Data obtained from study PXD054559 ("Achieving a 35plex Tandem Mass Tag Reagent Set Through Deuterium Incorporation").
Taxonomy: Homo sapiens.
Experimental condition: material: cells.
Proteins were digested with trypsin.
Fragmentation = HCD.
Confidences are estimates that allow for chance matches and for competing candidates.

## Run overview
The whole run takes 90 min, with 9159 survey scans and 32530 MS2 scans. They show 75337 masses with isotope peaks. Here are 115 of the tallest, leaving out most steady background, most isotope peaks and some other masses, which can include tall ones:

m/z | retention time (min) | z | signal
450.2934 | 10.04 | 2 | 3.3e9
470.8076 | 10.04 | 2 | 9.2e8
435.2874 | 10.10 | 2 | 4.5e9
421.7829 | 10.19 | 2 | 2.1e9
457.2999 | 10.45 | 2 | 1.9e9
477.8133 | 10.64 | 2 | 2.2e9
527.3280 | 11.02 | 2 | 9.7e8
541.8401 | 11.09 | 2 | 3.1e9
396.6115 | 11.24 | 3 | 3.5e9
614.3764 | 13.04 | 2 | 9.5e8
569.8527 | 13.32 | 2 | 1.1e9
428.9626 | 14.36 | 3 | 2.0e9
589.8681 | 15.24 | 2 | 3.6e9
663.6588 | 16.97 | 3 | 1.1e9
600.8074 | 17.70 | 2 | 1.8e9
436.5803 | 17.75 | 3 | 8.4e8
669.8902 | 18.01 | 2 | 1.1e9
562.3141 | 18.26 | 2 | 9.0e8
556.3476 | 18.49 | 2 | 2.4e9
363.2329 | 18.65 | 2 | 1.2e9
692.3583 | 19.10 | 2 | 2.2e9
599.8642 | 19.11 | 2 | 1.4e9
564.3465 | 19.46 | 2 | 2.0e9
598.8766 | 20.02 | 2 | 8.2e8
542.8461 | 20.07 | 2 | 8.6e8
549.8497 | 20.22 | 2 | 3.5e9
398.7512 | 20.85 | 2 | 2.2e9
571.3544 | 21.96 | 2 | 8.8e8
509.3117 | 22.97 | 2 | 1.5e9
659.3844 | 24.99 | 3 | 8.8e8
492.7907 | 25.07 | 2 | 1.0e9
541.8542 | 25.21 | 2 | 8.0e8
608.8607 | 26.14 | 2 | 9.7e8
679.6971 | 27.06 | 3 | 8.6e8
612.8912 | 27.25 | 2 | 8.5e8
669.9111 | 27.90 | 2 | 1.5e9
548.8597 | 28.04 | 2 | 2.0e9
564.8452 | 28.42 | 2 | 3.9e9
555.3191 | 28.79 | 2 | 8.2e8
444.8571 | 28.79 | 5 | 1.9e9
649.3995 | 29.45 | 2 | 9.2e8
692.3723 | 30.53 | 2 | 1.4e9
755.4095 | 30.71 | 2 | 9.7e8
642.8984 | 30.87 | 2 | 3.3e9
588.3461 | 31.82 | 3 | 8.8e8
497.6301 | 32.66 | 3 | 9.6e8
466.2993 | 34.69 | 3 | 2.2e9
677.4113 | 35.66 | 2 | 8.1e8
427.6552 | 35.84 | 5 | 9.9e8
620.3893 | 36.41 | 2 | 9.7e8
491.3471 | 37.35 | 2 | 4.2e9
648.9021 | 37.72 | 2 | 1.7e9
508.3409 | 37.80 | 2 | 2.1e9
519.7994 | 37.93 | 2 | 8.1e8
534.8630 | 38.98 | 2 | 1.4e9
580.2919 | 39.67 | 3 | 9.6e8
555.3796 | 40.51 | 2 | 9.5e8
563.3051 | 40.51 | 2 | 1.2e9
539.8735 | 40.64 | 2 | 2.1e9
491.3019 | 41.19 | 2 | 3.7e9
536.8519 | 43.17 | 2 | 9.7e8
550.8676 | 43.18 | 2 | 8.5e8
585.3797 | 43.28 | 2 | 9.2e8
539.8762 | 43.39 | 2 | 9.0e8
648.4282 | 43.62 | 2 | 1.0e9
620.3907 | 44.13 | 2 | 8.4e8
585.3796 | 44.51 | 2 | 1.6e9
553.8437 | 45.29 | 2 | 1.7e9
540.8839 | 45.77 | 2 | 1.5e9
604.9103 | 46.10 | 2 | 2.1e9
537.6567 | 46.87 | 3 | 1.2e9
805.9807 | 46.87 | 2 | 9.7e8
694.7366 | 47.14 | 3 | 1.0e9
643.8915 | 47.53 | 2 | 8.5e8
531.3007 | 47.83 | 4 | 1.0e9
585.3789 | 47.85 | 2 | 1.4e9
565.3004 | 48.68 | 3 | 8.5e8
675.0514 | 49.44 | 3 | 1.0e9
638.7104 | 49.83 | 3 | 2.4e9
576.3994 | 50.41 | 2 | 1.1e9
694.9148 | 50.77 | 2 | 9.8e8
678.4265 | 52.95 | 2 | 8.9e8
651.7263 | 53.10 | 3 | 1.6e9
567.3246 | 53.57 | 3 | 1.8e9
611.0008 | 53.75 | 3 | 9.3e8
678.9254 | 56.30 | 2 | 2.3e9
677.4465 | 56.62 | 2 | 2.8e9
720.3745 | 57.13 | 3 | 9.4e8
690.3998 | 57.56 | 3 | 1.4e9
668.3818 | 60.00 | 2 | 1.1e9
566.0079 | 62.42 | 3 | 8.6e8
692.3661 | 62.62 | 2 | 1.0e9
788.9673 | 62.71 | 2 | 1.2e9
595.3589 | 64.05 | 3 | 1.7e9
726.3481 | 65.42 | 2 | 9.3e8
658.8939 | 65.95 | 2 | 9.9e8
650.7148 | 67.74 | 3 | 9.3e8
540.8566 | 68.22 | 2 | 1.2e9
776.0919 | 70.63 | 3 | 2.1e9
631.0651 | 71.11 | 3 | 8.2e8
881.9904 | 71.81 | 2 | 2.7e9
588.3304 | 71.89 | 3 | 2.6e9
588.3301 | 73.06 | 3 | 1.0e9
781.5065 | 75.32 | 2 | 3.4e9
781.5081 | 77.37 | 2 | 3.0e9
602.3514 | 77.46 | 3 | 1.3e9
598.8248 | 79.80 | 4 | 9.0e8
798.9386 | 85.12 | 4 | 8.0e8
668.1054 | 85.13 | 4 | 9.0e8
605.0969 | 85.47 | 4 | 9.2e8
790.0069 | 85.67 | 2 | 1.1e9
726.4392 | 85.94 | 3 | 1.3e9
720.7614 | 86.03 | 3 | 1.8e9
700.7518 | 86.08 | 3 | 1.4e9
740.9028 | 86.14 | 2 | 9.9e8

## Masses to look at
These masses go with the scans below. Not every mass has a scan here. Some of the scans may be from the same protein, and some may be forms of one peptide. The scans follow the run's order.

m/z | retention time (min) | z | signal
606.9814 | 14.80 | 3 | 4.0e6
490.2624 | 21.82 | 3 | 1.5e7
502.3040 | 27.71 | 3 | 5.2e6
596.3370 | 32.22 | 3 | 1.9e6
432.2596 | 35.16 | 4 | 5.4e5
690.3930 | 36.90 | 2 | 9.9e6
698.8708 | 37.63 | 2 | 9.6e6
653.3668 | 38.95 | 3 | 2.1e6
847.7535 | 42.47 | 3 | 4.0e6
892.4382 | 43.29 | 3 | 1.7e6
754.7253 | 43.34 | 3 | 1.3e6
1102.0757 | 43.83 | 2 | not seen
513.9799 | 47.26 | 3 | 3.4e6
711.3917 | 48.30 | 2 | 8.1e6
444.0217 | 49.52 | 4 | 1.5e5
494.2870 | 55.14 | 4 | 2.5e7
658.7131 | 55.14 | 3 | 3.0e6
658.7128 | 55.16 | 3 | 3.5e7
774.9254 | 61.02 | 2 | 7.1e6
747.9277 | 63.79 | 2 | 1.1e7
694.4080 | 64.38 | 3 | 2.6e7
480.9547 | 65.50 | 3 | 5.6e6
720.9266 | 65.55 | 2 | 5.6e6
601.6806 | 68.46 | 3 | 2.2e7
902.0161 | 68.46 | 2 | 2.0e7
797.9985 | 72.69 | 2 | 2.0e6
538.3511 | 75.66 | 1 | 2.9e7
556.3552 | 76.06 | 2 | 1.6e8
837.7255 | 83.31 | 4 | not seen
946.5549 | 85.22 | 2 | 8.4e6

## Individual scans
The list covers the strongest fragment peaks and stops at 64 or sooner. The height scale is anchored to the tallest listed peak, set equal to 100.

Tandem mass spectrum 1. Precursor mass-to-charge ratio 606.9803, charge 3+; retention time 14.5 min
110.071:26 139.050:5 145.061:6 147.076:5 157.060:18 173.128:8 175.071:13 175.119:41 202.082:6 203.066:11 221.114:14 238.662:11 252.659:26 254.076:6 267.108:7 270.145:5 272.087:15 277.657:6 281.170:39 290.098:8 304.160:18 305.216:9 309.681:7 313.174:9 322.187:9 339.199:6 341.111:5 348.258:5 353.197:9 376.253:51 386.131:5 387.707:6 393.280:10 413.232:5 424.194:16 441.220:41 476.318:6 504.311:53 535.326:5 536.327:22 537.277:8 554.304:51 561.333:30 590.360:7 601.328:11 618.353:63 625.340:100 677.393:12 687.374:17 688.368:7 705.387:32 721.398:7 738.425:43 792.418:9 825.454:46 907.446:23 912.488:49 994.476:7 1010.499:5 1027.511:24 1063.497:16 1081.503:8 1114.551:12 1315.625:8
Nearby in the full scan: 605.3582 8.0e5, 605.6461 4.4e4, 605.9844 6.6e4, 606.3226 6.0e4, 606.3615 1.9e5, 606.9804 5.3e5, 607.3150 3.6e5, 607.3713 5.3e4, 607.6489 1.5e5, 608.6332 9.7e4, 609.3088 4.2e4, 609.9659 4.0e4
Likeliest peptide: (tmtpro)-AQGGSSDSSLALHER, 99%
Peaks accounted for:
110.071	immonium H
145.061	GS internal
147.076	SS-CO internal
157.060	SS-H2O internal
175.071	SS internal
175.119	y1
202.082	GGS internal
203.066	SD internal
221.114	y3++
267.108	HE internal
272.087	SSD-H2O internal
277.657	y4++
290.098	SSD internal
304.160	y2
305.216	tag ion
313.174	y5++
322.187	ALH internal
348.258	a1
376.253	b1
413.232	y7++
424.194	y3-NH3
441.220	y3
476.318	a2
504.311	b2
537.277	y4-NH3
554.304	y4
561.333	b3
590.360	a4
601.328	b4-NH3
618.353	b4
625.340	y5
677.393	a5
687.374	b5-H2O
705.387	b5
721.398	y6-NH3
738.425	y6
792.418	b6
825.454	y7
907.446	b7
912.488	y8
994.476	b8
1010.499	y9-NH3
1027.511	y9
1063.497	b9-H2O
1081.503	b9
1114.551	y10
1315.625	y13

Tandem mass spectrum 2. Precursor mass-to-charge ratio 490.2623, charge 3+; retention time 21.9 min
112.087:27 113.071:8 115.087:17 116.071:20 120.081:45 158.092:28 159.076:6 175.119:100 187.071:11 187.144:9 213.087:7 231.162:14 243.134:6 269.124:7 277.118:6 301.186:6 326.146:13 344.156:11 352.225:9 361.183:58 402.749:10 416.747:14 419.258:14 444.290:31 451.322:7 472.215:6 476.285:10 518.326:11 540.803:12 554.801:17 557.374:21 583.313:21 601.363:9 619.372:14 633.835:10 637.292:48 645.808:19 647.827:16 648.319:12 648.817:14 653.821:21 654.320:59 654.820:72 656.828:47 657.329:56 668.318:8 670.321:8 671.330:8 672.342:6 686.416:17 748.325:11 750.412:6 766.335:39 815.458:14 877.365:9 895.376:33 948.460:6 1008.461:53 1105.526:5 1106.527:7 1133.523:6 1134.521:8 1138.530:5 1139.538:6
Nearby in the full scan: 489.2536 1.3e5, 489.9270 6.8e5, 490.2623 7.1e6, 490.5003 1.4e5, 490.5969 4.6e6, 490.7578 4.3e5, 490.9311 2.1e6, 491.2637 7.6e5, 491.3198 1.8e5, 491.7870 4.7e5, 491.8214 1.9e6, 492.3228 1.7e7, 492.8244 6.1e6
Likeliest peptide: (tmtpro)-RLEEFEGER, 99%
Peaks accounted for:
112.087	immonium R-NH3
120.081	immonium F
158.092	y1-NH3
159.076	EG-CO internal
175.119	y1
187.071	EG internal
231.162	b1++
243.134	LE internal
277.118	EF internal
344.156	y3-NH3
352.225	b3++
361.183	y3
416.747	b4++
472.215	y4-H2O
554.801	b6++
557.374	b2-NH3
583.313	b7++
637.292	y5
647.827	b8++
686.416	b3-NH3
748.325	y6-H2O
766.335	y6
815.458	b4-NH3
877.365	y7-H2O
895.376	y7
1008.461	y8

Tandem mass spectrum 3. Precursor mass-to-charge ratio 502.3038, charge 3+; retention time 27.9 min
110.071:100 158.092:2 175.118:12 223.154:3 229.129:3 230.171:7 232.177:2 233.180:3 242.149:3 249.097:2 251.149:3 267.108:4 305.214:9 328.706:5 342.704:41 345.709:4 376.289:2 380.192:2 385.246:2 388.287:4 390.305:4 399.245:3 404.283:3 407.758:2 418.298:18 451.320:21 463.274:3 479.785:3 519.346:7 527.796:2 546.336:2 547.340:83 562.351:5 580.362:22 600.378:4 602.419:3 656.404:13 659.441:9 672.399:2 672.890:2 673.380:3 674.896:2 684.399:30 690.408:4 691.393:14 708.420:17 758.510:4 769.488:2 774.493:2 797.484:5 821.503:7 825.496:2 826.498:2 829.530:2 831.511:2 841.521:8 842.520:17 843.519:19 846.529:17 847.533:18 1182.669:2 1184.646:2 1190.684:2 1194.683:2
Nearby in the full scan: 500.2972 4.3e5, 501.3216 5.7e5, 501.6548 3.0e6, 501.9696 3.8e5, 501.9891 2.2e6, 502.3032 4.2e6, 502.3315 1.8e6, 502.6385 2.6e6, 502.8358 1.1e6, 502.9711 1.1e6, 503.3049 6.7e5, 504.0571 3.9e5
Likeliest peptide: (tmtpro)-IEHLQEK(tmtpro), 60% or (tmtpro)-LEHLQEK(tmtpro), 40%
The I/L forms fit the peaks equally well.
Peaks accounted for, assuming the first:
110.071	immonium H
223.154	HL-CO internal
242.149	LQ internal
249.097	EH-H2O internal
251.149	HL internal
267.108	EH internal
305.214	tag ion
342.704	b3++
345.709	y3-H2O++
380.192	EHL internal
390.305	a1
399.245	b4++
418.298	b1
451.320	y1
463.274	b5++
479.785	y5++
519.346	a2
527.796	b6++
547.340	b2
562.351	y2-H2O
580.362	y2
656.404	a3
684.399	b3
690.408	y3-H2O
691.393	y3-NH3
708.420	y3
769.488	a4
797.484	b4
821.503	y4

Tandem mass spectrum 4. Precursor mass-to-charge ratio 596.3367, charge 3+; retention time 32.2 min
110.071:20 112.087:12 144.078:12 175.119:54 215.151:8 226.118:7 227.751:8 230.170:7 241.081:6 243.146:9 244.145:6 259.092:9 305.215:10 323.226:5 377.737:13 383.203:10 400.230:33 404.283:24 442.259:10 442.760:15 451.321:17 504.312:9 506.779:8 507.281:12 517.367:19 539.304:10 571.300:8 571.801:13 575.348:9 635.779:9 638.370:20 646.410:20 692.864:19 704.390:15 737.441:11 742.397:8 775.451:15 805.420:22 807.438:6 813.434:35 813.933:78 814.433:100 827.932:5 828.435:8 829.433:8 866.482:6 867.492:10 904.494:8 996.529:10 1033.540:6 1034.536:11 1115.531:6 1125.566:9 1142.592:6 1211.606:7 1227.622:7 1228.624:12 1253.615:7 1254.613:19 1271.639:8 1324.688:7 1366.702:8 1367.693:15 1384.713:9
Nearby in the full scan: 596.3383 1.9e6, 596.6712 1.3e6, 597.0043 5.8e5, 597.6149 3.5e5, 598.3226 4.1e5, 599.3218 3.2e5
Likeliest peptide: (tmtpro)-VIEEEEVVRPQR, 99%
Peaks accounted for:
112.087	immonium R-NH3
175.119	y1
305.215	tag ion
377.737	y6++
383.203	y3-NH3
400.230	y3
404.283	b1
442.259	y7++
506.779	y8++
517.367	b2
539.304	y4-NH3
571.300	y9++
638.370	y5-NH3
646.410	b3
737.441	y6-NH3
775.451	b4
866.482	y7-NH3
904.494	b5
1033.540	b6
1253.615	y10-NH3
1366.702	y11-NH3

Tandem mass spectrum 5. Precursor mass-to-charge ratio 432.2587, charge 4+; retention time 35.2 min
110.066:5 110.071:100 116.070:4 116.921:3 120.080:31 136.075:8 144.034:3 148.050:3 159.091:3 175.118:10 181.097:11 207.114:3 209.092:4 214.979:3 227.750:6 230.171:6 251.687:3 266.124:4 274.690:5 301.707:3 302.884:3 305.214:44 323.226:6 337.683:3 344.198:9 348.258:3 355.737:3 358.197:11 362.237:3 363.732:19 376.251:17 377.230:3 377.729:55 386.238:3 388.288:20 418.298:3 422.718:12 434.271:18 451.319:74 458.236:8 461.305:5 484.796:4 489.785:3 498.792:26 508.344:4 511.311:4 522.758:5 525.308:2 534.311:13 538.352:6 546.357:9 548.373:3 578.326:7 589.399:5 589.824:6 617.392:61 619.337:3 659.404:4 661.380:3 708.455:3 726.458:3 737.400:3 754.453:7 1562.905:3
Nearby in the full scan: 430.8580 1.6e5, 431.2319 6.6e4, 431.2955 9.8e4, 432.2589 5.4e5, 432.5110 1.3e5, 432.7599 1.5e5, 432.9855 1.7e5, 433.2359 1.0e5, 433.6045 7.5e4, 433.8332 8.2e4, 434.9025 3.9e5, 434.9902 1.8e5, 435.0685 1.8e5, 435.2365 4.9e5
Likeliest peptide: (tmtpro)-ALGAHLEAE(-h2o)PK(tmtpro), 80% or (tmtpro)-ALGAHLE(-h2o)AEPK(tmtpro), 10%
The fragments leave the site open.
Peaks accounted for, assuming the first:
110.071	immonium H
181.097	E(-h2o)P-CO internal
209.092	E(-h2o)P internal
266.124	GAH internal
274.690	y2++
305.214	tag ion
348.258	a1
376.251	b1
377.729	b5++
434.271	b6++
451.319	y1
489.785	b7-H2O++
498.792	b7++
525.308	b8-H2O++
534.311	b8++
546.357	b3
548.373	y2
589.399	a4
589.824	b9++
617.392	b4
659.404	y3
726.458	a5
754.453	b5

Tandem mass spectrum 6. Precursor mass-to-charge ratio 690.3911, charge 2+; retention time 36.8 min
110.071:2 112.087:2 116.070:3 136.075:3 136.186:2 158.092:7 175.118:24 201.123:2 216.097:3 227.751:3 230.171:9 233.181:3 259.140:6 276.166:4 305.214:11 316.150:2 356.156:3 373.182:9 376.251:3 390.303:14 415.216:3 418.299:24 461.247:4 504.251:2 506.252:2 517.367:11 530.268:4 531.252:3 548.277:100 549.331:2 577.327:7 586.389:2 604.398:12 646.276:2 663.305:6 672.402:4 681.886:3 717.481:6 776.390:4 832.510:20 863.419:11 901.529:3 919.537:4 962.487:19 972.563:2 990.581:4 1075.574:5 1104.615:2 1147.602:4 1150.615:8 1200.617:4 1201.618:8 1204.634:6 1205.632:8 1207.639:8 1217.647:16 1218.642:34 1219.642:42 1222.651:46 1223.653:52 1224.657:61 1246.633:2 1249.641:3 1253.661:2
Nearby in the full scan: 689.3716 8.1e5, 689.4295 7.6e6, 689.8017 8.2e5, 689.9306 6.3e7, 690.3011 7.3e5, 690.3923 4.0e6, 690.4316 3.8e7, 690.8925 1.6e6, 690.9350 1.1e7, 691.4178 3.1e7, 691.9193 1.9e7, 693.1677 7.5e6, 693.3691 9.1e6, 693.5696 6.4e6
Likeliest peptide: (tmtpro)-IVSLDSANTR, 99%
Peaks accounted for:
112.087	immonium R-NH3
158.092	y1-NH3
175.118	y1
201.123	SL internal
216.097	NT internal
259.140	y2-NH3
276.166	y2
305.214	tag ion
316.150	SLD internal
373.182	y3-NH3
390.303	a1
415.216	VSLD internal
418.299	b1
461.247	y4
517.367	b2
530.268	y5-H2O
531.252	y5-NH3
548.277	y5
586.389	b3-H2O
604.398	b3
646.276	y6-NH3
663.305	y6
681.886	precursor-NH3++
717.481	b4
776.390	y7
832.510	b5
863.419	y8
901.529	b6-H2O
919.537	b6
962.487	y9
972.563	b7-H2O
990.581	b7
1104.615	b8

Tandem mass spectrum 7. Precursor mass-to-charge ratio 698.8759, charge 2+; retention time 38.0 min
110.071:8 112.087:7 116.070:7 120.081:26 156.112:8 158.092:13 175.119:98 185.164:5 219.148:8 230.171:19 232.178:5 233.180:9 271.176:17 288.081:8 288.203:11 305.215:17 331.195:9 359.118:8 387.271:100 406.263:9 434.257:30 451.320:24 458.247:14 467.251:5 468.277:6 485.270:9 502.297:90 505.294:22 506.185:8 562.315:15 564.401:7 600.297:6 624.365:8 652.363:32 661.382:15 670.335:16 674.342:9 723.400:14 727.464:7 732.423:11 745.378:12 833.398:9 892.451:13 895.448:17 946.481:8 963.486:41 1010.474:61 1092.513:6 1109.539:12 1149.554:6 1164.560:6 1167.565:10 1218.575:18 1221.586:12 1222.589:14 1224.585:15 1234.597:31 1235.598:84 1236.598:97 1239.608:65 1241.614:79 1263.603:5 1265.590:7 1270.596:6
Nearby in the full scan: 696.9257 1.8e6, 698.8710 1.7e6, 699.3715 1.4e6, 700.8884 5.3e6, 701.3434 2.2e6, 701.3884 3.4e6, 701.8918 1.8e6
Likeliest peptide: (tmtpro)-EAFAGDDVIR, 99%
Peaks accounted for:
112.087	immonium R-NH3
120.081	immonium F
158.092	y1-NH3
175.119	y1
271.176	y2-NH3
288.081	GDD internal
288.203	y2
305.215	tag ion
359.118	AGDD internal
387.271	y3
406.263	a1
434.257	b1
485.270	y4-NH3
502.297	y4
505.294	b2
600.297	y5-NH3
624.365	a3
652.363	b3
674.342	y6
723.400	b4
745.378	y7
892.451	y8
895.448	b6
963.486	y9
1010.474	b7
1109.539	b8

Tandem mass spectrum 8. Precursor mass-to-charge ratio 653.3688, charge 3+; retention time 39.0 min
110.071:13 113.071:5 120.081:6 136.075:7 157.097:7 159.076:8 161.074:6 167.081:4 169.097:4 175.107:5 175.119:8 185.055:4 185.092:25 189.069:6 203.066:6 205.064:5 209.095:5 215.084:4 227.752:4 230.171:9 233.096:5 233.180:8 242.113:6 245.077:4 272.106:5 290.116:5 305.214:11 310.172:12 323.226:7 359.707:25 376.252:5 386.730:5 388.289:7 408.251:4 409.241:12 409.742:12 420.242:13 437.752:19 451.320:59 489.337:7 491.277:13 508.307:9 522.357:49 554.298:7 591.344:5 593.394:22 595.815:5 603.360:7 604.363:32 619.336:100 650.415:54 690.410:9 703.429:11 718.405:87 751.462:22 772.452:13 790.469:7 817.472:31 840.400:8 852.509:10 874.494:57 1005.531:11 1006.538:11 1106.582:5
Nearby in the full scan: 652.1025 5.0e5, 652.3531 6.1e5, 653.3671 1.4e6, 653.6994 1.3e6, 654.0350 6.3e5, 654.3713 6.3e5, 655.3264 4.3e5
Likeliest peptide: (tmtpro)-DAQVVGMTTTGAAK(tmtpro), 99%
Peaks accounted for:
157.097	VG internal
159.076	TG internal
161.074	GM-CO internal
189.069	GM internal
215.084	MT-H2O internal
233.096	MT internal
272.106	GMT-H2O internal
290.116	GMT internal
305.214	tag ion
420.242	b1
451.320	y1
491.277	b2
522.357	y2
591.344	a3
593.394	y3
619.336	b3
650.415	y4
690.410	a4
718.405	b4
751.462	y5
817.472	b5
852.509	y6
874.494	b6
1005.531	b7
1006.538	b7 M+1
1106.582	b8

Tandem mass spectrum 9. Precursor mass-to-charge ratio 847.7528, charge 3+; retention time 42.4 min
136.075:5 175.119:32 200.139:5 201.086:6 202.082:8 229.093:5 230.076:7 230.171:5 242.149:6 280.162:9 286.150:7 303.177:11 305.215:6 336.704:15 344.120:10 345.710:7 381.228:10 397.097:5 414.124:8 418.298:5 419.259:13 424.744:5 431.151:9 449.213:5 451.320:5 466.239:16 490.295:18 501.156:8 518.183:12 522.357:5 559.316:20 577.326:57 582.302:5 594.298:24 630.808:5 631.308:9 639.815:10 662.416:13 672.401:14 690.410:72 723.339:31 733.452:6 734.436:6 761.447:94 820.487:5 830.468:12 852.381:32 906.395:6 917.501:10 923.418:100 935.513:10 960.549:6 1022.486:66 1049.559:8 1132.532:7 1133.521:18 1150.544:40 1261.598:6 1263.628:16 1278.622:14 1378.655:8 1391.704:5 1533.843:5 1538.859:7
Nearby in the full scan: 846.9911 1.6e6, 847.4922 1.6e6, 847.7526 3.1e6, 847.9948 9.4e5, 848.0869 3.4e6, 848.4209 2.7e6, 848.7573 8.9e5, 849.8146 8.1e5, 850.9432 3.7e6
Likeliest peptide: (tmtpro)-NASLASSNNDLQVAEEQYQR, 99%
Peaks accounted for:
136.075	immonium Y
175.119	y1
201.086	AE internal
202.082	SN internal
229.093	NN internal
230.076	ND internal
242.149	LQ internal
286.150	y2-NH3
303.177	y2
305.215	tag ion
344.120	NND internal
419.259	b1
431.151	SNND internal
449.213	y3-NH3
466.239	y3
490.295	b2
559.316	b3-H2O
577.326	b3
594.298	y4
662.416	a4
672.401	b4-H2O
690.410	b4
723.339	y5
733.452	a5
761.447	b5
830.468	b6-H2O
852.381	y6
906.395	y7-NH3
917.501	b7-H2O
923.418	y7
935.513	b7
1022.486	y8
1049.559	b8
1132.532	y9-H2O
1133.521	y9-NH3
1150.544	y9
1261.598	b10-NH3
1263.628	y10
1278.622	b10
1378.655	y11
1391.704	b11

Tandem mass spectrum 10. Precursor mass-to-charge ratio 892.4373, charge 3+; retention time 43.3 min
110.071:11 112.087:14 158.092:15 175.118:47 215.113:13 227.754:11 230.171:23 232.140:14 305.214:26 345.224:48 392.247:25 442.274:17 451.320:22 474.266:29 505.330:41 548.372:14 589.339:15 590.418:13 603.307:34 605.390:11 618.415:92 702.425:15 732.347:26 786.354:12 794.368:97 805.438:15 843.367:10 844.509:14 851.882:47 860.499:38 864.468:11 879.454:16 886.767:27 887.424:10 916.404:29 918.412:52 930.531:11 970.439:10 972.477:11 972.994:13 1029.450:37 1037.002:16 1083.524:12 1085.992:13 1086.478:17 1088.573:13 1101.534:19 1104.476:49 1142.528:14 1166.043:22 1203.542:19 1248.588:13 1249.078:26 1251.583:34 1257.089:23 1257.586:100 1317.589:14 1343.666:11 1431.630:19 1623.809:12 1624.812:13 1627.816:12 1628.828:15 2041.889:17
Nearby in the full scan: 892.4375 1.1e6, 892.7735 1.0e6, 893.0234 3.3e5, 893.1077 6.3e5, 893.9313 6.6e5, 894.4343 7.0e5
Likeliest peptide: (tmtpro)-SLLPEEDRNNVGEGEEEELGR, 99%
Peaks accounted for:
112.087	immonium R-NH3
158.092	y1-NH3
175.118	y1
215.113	y2-NH3
232.140	y2
305.214	tag ion
345.224	y3
392.247	b1
474.266	y4
505.330	b2
590.418	a3
603.307	y5
618.415	b3
732.347	y6
794.368	y14++
843.367	y15-NH3++
844.509	b5
851.882	y15++
879.454	b13++
886.767	precursor-NH3+++
916.404	y16++
918.412	y8
972.477	b15++
1029.450	y18++
1037.002	b16++
1085.992	y19++
1088.573	b7
1101.534	b17++
1104.476	y10
1142.528	y20++
1166.043	b18++
1203.542	y11
1317.589	y12
1431.630	y13
Likely interfering peptide: (tmtpro)-HFILDEC(cam)DK(tmtpro) [z=2] - y1 451.320, b2 589.339, b3 702.425, b5 930.531, y5 970.439, y6 1083.524

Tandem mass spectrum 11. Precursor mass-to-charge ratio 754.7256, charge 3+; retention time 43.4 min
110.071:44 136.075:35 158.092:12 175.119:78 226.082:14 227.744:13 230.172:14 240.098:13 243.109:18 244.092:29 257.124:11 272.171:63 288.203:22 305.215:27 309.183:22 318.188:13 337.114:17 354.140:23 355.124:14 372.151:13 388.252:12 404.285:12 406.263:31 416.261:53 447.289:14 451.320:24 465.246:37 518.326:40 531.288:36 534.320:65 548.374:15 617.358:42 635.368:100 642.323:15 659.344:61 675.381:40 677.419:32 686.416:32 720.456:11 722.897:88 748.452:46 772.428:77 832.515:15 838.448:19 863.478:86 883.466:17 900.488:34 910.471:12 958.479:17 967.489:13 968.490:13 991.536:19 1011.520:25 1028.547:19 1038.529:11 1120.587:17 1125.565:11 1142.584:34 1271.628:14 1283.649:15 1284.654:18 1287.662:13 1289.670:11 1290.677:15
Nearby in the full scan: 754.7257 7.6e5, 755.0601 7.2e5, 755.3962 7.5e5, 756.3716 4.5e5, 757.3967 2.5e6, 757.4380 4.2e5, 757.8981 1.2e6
Likeliest peptide: (tmtpro)-TQTLDQENQQLQDQLR, 99%
Peaks accounted for:
158.092	y1-NH3
175.119	y1
243.109	NQ internal
244.092	DQ internal
257.124	QQ internal
288.203	y2
305.215	tag ion
354.140	QEN-H2O internal
372.151	QEN internal
406.263	b1
416.261	y3
531.288	y4
534.320	b2
617.358	b3-H2O
635.368	b3
642.323	y5-NH3
659.344	y5
720.456	a4
748.452	b4
772.428	y6
863.478	b5
883.466	y7-NH3
900.488	y7
991.536	b6
1011.520	y8-NH3
1028.547	y8
1120.587	b7
1125.565	y9-NH3
1142.584	y9
1271.628	y10

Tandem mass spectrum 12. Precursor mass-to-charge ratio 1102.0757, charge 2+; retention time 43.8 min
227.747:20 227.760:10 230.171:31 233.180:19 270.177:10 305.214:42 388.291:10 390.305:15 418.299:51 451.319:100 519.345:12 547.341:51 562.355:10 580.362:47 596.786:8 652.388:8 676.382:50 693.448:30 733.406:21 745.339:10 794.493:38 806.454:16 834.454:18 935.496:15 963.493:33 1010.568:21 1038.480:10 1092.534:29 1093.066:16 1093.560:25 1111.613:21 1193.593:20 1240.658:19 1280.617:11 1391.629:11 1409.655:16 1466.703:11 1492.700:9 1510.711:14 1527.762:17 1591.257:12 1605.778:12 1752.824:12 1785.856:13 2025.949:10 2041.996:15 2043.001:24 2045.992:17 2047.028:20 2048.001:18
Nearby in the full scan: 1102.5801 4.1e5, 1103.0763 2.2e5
Likeliest peptide: (tmtpro)-LEEGTEETSETLEK(tmtpro), 99%
Peaks accounted for:
305.214	tag ion
390.305	a1
418.299	b1
451.319	y1
519.345	a2
547.341	b2
562.355	y2-H2O
580.362	y2
676.382	b3
693.448	y3
733.406	b4
794.493	y4
806.454	a5
834.454	b5
935.496	a6
963.493	b6
1010.568	y6
1092.534	b7
1093.066	precursor-H2O++
1093.560	precursor-NH3++
1111.613	y7
1193.593	b8
1240.658	y8
1280.617	b9
1409.655	b10
1492.700	b11-H2O
1510.711	b11
1527.762	y11
1605.778	b12-H2O
1752.824	b13
1785.856	y13

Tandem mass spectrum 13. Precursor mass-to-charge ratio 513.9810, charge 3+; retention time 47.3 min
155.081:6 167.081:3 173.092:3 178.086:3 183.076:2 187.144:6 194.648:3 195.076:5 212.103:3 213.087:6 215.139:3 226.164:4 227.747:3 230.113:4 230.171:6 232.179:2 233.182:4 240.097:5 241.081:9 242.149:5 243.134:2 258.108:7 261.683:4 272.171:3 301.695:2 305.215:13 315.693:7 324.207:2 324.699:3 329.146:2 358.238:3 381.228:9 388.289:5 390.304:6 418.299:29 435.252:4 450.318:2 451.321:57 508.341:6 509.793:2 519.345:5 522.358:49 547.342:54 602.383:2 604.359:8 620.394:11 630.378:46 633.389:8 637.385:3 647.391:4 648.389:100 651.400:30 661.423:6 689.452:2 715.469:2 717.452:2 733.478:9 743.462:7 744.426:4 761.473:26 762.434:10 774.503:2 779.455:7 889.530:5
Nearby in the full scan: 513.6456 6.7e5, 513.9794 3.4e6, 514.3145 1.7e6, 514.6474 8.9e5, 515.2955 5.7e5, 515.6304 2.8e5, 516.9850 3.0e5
Likeliest peptide: (tmtpro)-LETLQEAK(tmtpro), 99%
Peaks accounted for:
187.144	TL-CO internal
215.139	TL internal
226.164	y1++
230.113	QE-CO internal
240.097	QE-H2O internal
242.149	LQ internal
258.108	QE internal
261.683	y2++
305.215	tag ion
329.146	QEA internal
381.228	y4-H2O++
390.304	a1
418.299	b1
451.321	y1
519.345	a2
522.358	y2
547.342	b2
620.394	a3
630.378	b3-H2O
633.389	y3-H2O
648.389	b3
651.400	y3
733.478	a4
743.462	b4-H2O
761.473	b4
762.434	y4-NH3
779.455	y4
889.530	b5

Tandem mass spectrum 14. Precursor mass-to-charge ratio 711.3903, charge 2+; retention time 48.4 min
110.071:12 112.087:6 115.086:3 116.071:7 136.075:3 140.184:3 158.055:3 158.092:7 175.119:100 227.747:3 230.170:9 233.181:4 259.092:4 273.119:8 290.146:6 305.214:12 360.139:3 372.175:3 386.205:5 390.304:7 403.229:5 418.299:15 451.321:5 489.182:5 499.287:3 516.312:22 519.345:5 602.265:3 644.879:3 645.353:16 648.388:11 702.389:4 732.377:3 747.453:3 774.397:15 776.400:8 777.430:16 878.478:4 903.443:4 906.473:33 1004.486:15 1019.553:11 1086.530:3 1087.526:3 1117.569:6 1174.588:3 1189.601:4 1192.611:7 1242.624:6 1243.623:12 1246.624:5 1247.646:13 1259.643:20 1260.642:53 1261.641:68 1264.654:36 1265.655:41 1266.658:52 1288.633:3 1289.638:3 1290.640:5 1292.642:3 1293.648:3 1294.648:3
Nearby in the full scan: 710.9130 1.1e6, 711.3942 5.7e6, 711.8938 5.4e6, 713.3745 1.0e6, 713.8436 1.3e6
Likeliest peptide: (tmtpro)-LTEEELLDR, 99%
Peaks accounted for:
112.087	immonium R-NH3
158.092	y1-NH3
175.119	y1
259.092	EE internal
273.119	y2-NH3
290.146	y2
305.214	tag ion
360.139	TEE internal
372.175	EEL internal
386.205	y3-NH3
390.304	a1
403.229	y3
418.299	b1
489.182	TEEE internal
499.287	y4-NH3
516.312	y4
519.345	b2
645.353	y5
648.388	b3
702.389	precursor-H2O++
774.397	y6
777.430	b4
878.478	a5
903.443	y7
906.473	b5
1004.486	y8
1019.553	b6

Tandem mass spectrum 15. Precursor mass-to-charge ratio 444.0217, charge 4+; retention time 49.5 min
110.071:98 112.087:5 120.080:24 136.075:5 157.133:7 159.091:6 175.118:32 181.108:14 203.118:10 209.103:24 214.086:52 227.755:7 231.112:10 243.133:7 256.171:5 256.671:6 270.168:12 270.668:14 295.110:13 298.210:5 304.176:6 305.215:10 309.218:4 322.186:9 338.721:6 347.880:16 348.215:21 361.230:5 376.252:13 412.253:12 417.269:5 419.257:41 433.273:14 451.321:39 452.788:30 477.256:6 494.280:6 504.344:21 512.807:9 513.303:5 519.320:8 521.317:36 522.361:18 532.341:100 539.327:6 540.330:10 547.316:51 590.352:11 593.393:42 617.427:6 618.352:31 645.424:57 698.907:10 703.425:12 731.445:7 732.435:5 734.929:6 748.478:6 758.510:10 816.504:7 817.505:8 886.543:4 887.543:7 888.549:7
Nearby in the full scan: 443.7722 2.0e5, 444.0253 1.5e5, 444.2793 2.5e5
Likeliest peptide: (tmtpro)-AGNAIHAILLYRR at M+1, 99%
Peaks accounted for:
110.071	immonium H
112.087	immonium R-NH3
136.075	immonium Y
175.118	y1
298.210	AIL internal
305.215	tag ion
322.186	AIH internal
347.880	y8+++
348.215	y8+++ M+1
376.252	b1
417.269	y6++
433.273	b2
452.788	y7++
477.256	y3-NH3
494.280	y3
512.807	y8-NH3++
519.320	a3
521.317	y8++
547.316	b3
590.352	a4
618.352	b4
698.907	y12++
703.425	y5-NH3
816.504	y6-NH3
817.505	y6-NH3 M+1
887.543	y7-NH3
888.549	y7-NH3 M+1

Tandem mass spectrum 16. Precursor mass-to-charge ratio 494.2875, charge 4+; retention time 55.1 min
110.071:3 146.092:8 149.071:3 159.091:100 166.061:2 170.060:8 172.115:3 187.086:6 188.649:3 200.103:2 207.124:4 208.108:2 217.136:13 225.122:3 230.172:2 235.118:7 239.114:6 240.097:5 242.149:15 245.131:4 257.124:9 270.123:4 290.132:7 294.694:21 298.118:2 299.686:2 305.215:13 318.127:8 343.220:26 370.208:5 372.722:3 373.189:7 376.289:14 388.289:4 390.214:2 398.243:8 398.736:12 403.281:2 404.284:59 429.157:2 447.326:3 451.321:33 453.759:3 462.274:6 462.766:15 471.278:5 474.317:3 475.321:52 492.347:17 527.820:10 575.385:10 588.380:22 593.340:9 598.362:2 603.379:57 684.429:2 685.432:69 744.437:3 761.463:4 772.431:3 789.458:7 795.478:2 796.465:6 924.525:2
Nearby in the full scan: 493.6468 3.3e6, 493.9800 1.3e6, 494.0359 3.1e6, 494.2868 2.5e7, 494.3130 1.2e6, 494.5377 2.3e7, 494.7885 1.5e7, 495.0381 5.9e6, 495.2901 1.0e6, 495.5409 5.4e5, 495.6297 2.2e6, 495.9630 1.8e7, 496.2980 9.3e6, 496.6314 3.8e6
Likeliest peptide: (tmtpro)-VAQWMIQQPHK(tmtpro), 99%
Peaks accounted for:
110.071	immonium H
159.091	immonium W
200.103	AQ internal
207.124	PH-CO internal
217.136	MI-CO internal
235.118	PH internal
242.149	IQ internal
245.131	MI internal
257.124	QQ internal
290.132	WM-CO internal
294.694	y2++
305.215	tag ion
318.127	WM internal
343.220	y3++
370.208	IQQ internal
373.189	MIQ internal
376.289	a1
398.736	y4-NH3++
404.284	b1
447.326	a2
451.321	y1
462.766	y5-NH3++
471.278	y5++
475.321	b2
527.820	y6++
575.385	a3
588.380	y2
593.340	y7++
603.379	b3
685.432	y3
761.463	a4
772.431	b4-NH3
789.458	b4
795.478	y4-H2O
796.465	y4-NH3
924.525	y5-NH3

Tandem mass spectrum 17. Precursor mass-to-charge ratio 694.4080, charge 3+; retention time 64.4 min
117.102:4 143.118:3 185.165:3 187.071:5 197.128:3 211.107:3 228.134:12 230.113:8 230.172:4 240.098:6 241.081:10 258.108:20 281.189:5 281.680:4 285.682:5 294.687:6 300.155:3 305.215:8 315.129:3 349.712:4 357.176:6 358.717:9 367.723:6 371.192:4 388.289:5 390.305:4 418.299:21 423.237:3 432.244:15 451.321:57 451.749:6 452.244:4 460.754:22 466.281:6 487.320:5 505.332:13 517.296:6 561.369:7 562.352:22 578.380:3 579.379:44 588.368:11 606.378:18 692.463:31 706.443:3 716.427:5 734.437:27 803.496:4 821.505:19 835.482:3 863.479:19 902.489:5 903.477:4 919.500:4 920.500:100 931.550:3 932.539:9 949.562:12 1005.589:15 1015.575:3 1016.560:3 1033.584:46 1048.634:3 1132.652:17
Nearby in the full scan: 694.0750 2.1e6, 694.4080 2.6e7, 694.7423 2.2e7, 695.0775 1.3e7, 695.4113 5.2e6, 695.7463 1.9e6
Likeliest peptide: (tmtpro)-LSTQEGLVQELQK(tmtpro), 99%
Peaks accounted for:
187.071	EG internal
228.134	VQ internal
230.113	TQ internal
240.098	QE-H2O internal
258.108	QE internal
281.680	y2-NH3++
300.155	EGL internal
305.215	tag ion
315.129	QEG internal
357.176	VQE internal
371.192	QEL internal
390.305	a1
418.299	b1
451.321	y1
466.281	y5-H2O++
487.320	b2-H2O
505.332	b2
561.369	y2-H2O
562.352	y2-NH3
578.380	a3
579.379	y2
588.368	b3-H2O
606.378	b3
692.463	y3
706.443	a4
716.427	b4-H2O
734.437	b4
803.496	y4-H2O
821.505	y4
835.482	a5
863.479	b5
902.489	b6-H2O
903.477	b6-NH3
920.500	b6
931.550	y5-H2O
932.539	y5-NH3
949.562	y5
1005.589	a7
1015.575	b7-H2O
1016.560	b7-NH3
1033.584	b7
1048.634	y6
1132.652	b8

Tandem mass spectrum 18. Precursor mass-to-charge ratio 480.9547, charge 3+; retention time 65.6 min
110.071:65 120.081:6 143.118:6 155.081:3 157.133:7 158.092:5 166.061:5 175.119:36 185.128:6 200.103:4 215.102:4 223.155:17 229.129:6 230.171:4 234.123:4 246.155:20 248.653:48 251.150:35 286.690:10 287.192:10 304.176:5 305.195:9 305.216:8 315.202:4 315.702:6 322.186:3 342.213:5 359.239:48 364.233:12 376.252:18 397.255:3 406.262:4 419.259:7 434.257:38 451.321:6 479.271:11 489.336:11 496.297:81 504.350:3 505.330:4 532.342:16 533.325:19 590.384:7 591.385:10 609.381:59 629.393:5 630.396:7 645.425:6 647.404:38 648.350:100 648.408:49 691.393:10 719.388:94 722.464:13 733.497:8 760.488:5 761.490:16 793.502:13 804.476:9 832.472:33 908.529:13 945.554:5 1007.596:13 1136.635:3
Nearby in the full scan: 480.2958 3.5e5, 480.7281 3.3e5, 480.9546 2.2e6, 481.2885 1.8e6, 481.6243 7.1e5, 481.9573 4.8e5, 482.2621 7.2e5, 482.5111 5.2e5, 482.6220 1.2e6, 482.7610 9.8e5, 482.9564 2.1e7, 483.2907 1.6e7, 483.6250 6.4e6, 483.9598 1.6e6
Likeliest peptide: (tmtpro)-EVDALLHLAR, 99%
Peaks accounted for:
110.071	immonium H
157.133	AL-CO internal
158.092	y1-NH3
175.119	y1
185.128	AL internal
215.102	VD internal
223.155	LH-CO internal
229.129	y2-NH3
246.155	y2
248.653	y4++
251.150	LH internal
305.195	y5++
305.216	tag ion
322.186	HLA internal
342.213	y3-NH3
359.239	y3
364.233	LLH internal
397.255	y7++
406.262	a1
434.257	b1
479.271	y4-NH3
496.297	y4
505.330	a2
533.325	b2
609.381	y5
648.350	b3
691.393	a4
719.388	b4
722.464	y6
793.502	y7
804.476	a5
832.472	b5
908.529	y8
945.554	b6
1007.596	y9

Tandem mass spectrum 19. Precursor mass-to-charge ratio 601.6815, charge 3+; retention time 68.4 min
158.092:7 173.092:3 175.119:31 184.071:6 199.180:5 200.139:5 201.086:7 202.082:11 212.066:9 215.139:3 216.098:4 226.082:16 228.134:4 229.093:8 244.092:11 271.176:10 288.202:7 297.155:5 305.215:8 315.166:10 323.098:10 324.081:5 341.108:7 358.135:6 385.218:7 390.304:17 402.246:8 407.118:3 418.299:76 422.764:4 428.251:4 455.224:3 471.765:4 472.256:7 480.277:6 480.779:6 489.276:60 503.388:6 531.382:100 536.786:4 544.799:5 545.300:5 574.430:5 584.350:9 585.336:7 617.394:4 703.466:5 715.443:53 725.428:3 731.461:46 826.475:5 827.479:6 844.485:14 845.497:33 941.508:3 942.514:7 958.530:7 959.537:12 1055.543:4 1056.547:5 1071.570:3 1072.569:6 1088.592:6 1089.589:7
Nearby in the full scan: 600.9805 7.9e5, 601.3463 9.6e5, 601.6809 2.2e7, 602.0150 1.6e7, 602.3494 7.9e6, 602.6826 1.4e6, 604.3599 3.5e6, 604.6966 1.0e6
Likeliest peptide: (tmtpro)-LLAENNEIISNIR, 99%
Peaks accounted for:
158.092	y1-NH3
173.092	AE-CO internal
175.119	y1
184.071	SN-H2O internal
200.139	NI-CO internal
201.086	AE internal
202.082	SN internal
216.098	EN-CO internal
226.082	EN-H2O internal
228.134	NI internal
229.093	NN internal
244.092	EN internal
271.176	y2-NH3
288.202	y2
297.155	ISN-H2O internal
305.215	tag ion
315.166	ISN internal
358.135	ENN internal
385.218	y3-NH3
390.304	a1
402.246	y3
418.299	b1
428.251	IISN internal
472.256	y4-NH3
489.276	y4
503.388	a2
531.382	b2
536.786	y9++
574.430	a3
584.350	y5-H2O
585.336	y5-NH3
703.466	a4
715.443	y6
731.461	b4
826.475	y7-H2O
844.485	y7
845.497	b5
941.508	y8-NH3
942.514	b6-NH3
958.530	y8
959.537	b6
1055.543	y9-NH3
1056.547	y9-NH3 M+1
1071.570	b7-NH3
1072.569	y9
1088.592	b7
1089.589	b7 M+1

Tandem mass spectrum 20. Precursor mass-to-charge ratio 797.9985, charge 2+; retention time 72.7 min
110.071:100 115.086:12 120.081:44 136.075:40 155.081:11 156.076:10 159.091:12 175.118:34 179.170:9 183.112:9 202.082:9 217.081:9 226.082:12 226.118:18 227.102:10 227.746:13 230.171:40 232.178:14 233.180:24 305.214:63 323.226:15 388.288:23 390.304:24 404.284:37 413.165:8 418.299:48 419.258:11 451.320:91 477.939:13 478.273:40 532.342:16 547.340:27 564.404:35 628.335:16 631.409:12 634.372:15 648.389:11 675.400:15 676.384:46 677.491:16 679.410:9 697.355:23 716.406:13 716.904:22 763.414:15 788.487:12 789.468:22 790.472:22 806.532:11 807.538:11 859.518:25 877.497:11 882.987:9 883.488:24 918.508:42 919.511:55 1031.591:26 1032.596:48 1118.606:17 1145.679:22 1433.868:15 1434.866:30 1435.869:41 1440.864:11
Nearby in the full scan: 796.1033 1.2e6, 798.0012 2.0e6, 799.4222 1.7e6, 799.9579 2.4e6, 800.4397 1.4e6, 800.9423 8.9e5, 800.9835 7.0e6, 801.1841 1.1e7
Likeliest peptide: (tmtpro)-LEEIEIIK(tmtpro), 99%
Peaks accounted for:
305.214	tag ion
390.304	a1
418.299	b1
451.320	y1
547.340	b2
564.404	y2
648.389	a3
676.384	b3
677.491	y3
789.468	b4
790.472	b4 M+1
806.532	y4
918.508	b5
1031.591	b6

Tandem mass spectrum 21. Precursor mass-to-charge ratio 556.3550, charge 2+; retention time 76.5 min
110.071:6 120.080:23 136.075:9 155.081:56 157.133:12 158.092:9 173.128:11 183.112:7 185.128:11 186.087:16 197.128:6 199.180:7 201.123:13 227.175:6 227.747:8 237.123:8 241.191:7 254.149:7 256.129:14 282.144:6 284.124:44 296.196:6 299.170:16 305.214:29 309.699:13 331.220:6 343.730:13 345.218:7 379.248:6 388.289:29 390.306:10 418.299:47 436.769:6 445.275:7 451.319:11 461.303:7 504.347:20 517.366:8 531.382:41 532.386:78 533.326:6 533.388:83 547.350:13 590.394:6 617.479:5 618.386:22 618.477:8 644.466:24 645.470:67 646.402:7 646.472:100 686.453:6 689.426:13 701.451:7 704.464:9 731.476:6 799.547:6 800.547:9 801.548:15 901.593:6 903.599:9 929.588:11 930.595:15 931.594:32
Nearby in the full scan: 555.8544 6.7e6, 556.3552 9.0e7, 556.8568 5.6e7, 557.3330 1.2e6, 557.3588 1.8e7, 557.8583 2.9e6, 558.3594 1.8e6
Likeliest peptide: unassigned

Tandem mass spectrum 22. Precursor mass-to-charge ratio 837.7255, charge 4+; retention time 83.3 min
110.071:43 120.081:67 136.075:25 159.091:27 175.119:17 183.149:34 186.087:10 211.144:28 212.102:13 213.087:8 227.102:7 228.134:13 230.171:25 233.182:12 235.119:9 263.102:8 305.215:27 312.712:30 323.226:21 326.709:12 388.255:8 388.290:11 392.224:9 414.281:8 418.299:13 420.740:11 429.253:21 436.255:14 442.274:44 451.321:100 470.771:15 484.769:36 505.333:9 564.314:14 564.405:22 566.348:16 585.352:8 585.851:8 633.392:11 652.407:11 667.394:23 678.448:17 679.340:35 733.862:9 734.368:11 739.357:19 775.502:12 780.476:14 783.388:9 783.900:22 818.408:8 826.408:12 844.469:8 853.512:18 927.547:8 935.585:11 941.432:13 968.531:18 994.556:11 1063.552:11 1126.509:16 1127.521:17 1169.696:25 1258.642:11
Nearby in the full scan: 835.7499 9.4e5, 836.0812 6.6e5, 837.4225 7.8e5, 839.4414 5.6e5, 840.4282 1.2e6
Likeliest peptide: (tmtpro)-HPLMGQPLPLITDYAVQPHVGTGAVK(tmtpro), 90%
Peaks accounted for:
110.071	immonium H
136.075	immonium Y
228.134	GAV internal
305.215	tag ion
326.709	b3++
414.281	a1
420.740	b5++
436.255	QPLP internal
442.274	b1
451.321	y1
484.769	b6++
585.352	y9++
585.851	y9++ M+1
652.407	b3
678.448	y4
935.585	y7
968.531	b6
1169.696	y9

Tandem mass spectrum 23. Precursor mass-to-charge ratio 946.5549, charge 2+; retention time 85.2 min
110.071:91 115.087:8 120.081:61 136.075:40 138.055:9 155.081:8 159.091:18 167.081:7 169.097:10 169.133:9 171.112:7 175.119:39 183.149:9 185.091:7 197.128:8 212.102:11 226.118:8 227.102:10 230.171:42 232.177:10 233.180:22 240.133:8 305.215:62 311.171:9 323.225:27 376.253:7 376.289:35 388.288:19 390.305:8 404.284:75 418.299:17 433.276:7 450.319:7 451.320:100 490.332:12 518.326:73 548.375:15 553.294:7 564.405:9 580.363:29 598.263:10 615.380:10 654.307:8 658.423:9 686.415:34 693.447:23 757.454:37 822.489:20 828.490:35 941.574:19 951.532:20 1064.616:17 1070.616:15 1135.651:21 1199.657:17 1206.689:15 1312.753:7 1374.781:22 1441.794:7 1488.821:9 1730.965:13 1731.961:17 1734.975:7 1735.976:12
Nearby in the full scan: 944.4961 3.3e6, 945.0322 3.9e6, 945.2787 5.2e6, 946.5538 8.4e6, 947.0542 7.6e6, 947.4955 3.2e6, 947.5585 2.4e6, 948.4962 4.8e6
Likeliest peptide: (tmtpro)-VNPAAALEELEK(tmtpro), 99%
Peaks accounted for:
169.097	PA internal
212.102	NP internal
240.133	PAA internal
305.215	tag ion
311.171	PAAA internal
376.289	a1
404.284	b1
451.320	y1
490.332	a2
518.326	b2
553.294	PAAALE internal
580.363	y2
615.380	b3
658.423	a4
686.415	b4
693.447	y3
757.454	b5
822.489	y4
828.490	b6
941.574	b7
951.532	y5
1064.616	y6
1070.616	b8
1135.651	y7
1199.657	b9
1206.689	y8
1312.753	b10
1374.781	y10
1441.794	b11
1488.821	y11

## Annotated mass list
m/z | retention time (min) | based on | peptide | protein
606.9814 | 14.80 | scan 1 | (tmtpro)-AQGGSSDSSLALHER | GOLGA3
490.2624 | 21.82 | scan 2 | (tmtpro)-RLEEFEGER | GOLGA3
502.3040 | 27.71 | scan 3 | (tmtpro)-IEHLQEK(tmtpro) (I or L uncertain) | ZNFX1 (or a close relative)
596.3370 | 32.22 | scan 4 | (tmtpro)-VIEEEEVVRPQR | ZNFX1
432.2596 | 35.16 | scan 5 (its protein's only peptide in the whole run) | (tmtpro)-ALGAHLEAE(-h2o)PK(tmtpro) (site uncertain) | TXLNG (rests on one peptide)
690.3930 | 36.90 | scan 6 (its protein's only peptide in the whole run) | (tmtpro)-IVSLDSANTR | RASAL2 (rests on one peptide)
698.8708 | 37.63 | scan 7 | (tmtpro)-EAFAGDDVIR | UTP14A (or a close relative)
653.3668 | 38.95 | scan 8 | (tmtpro)-DAQVVGMTTTGAAK(tmtpro) | ZNFX1
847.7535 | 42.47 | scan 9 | (tmtpro)-NASLASSNNDLQVAEEQYQR | GOLGA3
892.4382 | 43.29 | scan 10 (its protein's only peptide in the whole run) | (tmtpro)-SLLPEEDRNNVGEGEEEELGR | FHIP1B (rests on one peptide)
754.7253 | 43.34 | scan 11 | (tmtpro)-TQTLDQENQQLQDQLR | KIFC1
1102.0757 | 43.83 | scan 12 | (tmtpro)-LEEGTEETSETLEK(tmtpro) | GOLGA3
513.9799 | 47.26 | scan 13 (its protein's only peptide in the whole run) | (tmtpro)-LETLQEAK(tmtpro) | SHROOM3 (rests on one peptide)
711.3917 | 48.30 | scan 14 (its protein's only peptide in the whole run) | (tmtpro)-LTEEELLDR | BMP2K (rests on one peptide)
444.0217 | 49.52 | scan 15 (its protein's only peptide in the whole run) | (tmtpro)-AGNAIHAILLYRR at M+1 | CPT1A (rests on one peptide)
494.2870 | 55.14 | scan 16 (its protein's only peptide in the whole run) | (tmtpro)-VAQWMIQQPHK(tmtpro) | ADK (rests on one peptide)
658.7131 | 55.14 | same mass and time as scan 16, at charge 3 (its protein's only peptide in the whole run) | (tmtpro)-VAQWMIQQPHK(tmtpro) | ADK (rests on one peptide)
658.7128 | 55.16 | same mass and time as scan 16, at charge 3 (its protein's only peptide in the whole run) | (tmtpro)-VAQWMIQQPHK(tmtpro) | ADK (rests on one peptide)
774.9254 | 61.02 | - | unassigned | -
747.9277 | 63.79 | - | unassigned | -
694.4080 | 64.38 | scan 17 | (tmtpro)-LSTQEGLVQELQK(tmtpro) | KIFC1
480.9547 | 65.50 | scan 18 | (tmtpro)-EVDALLHLAR | KIFC1
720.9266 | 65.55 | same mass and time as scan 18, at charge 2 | (tmtpro)-EVDALLHLAR | KIFC1
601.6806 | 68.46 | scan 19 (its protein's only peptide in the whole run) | (tmtpro)-LLAENNEIISNIR | MAN2A1 (rests on one peptide)
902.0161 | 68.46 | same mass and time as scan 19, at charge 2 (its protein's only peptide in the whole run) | (tmtpro)-LLAENNEIISNIR | MAN2A1 (rests on one peptide)
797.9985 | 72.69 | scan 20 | (tmtpro)-LEEIEIIK(tmtpro) | ZNFX1
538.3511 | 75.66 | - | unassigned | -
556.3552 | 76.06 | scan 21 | unassigned | -
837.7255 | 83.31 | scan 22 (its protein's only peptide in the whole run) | (tmtpro)-HPLMGQPLPLITDYAVQPHVGTGAVK(tmtpro) | VARS2 (rests on one peptide)
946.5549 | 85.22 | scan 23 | (tmtpro)-VNPAAALEELEK(tmtpro) | UTP14A

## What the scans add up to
- Scans 1, 2, 9 and 12: 4 peptides of Golgin subfamily A member 3 (GOLGA3, Q08378). These scans cover residues 495-514, 673-681, 799-812 and 1029-1043 of its 1498 residues.
- Scans 3, 4, 8 and 20: 4 peptides of NFX1-type zinc finger-containing protein 1 (ZNFX1, Q9P2E3). These scans cover residues 302-308, 837-848, 977-990 and 1640-1647 of its 1918 residues. 1 of the peptides could also come from a close relative.
- Scans 7 and 23: 2 peptides of U3 small nucleolar RNA-associated protein 14 homolog A (UTP14A, Q9BVJ6). These scans cover residues 274-285 and 597-606 of its 771 residues. 1 of the peptides could also come from a close relative.
- Scans 11, 17 and 18: 3 peptides of Kinesin-like protein KIFC1 (KIFC1, Q9BW19). These scans cover residues 157-172, 220-232 and 512-521 of its 673 residues.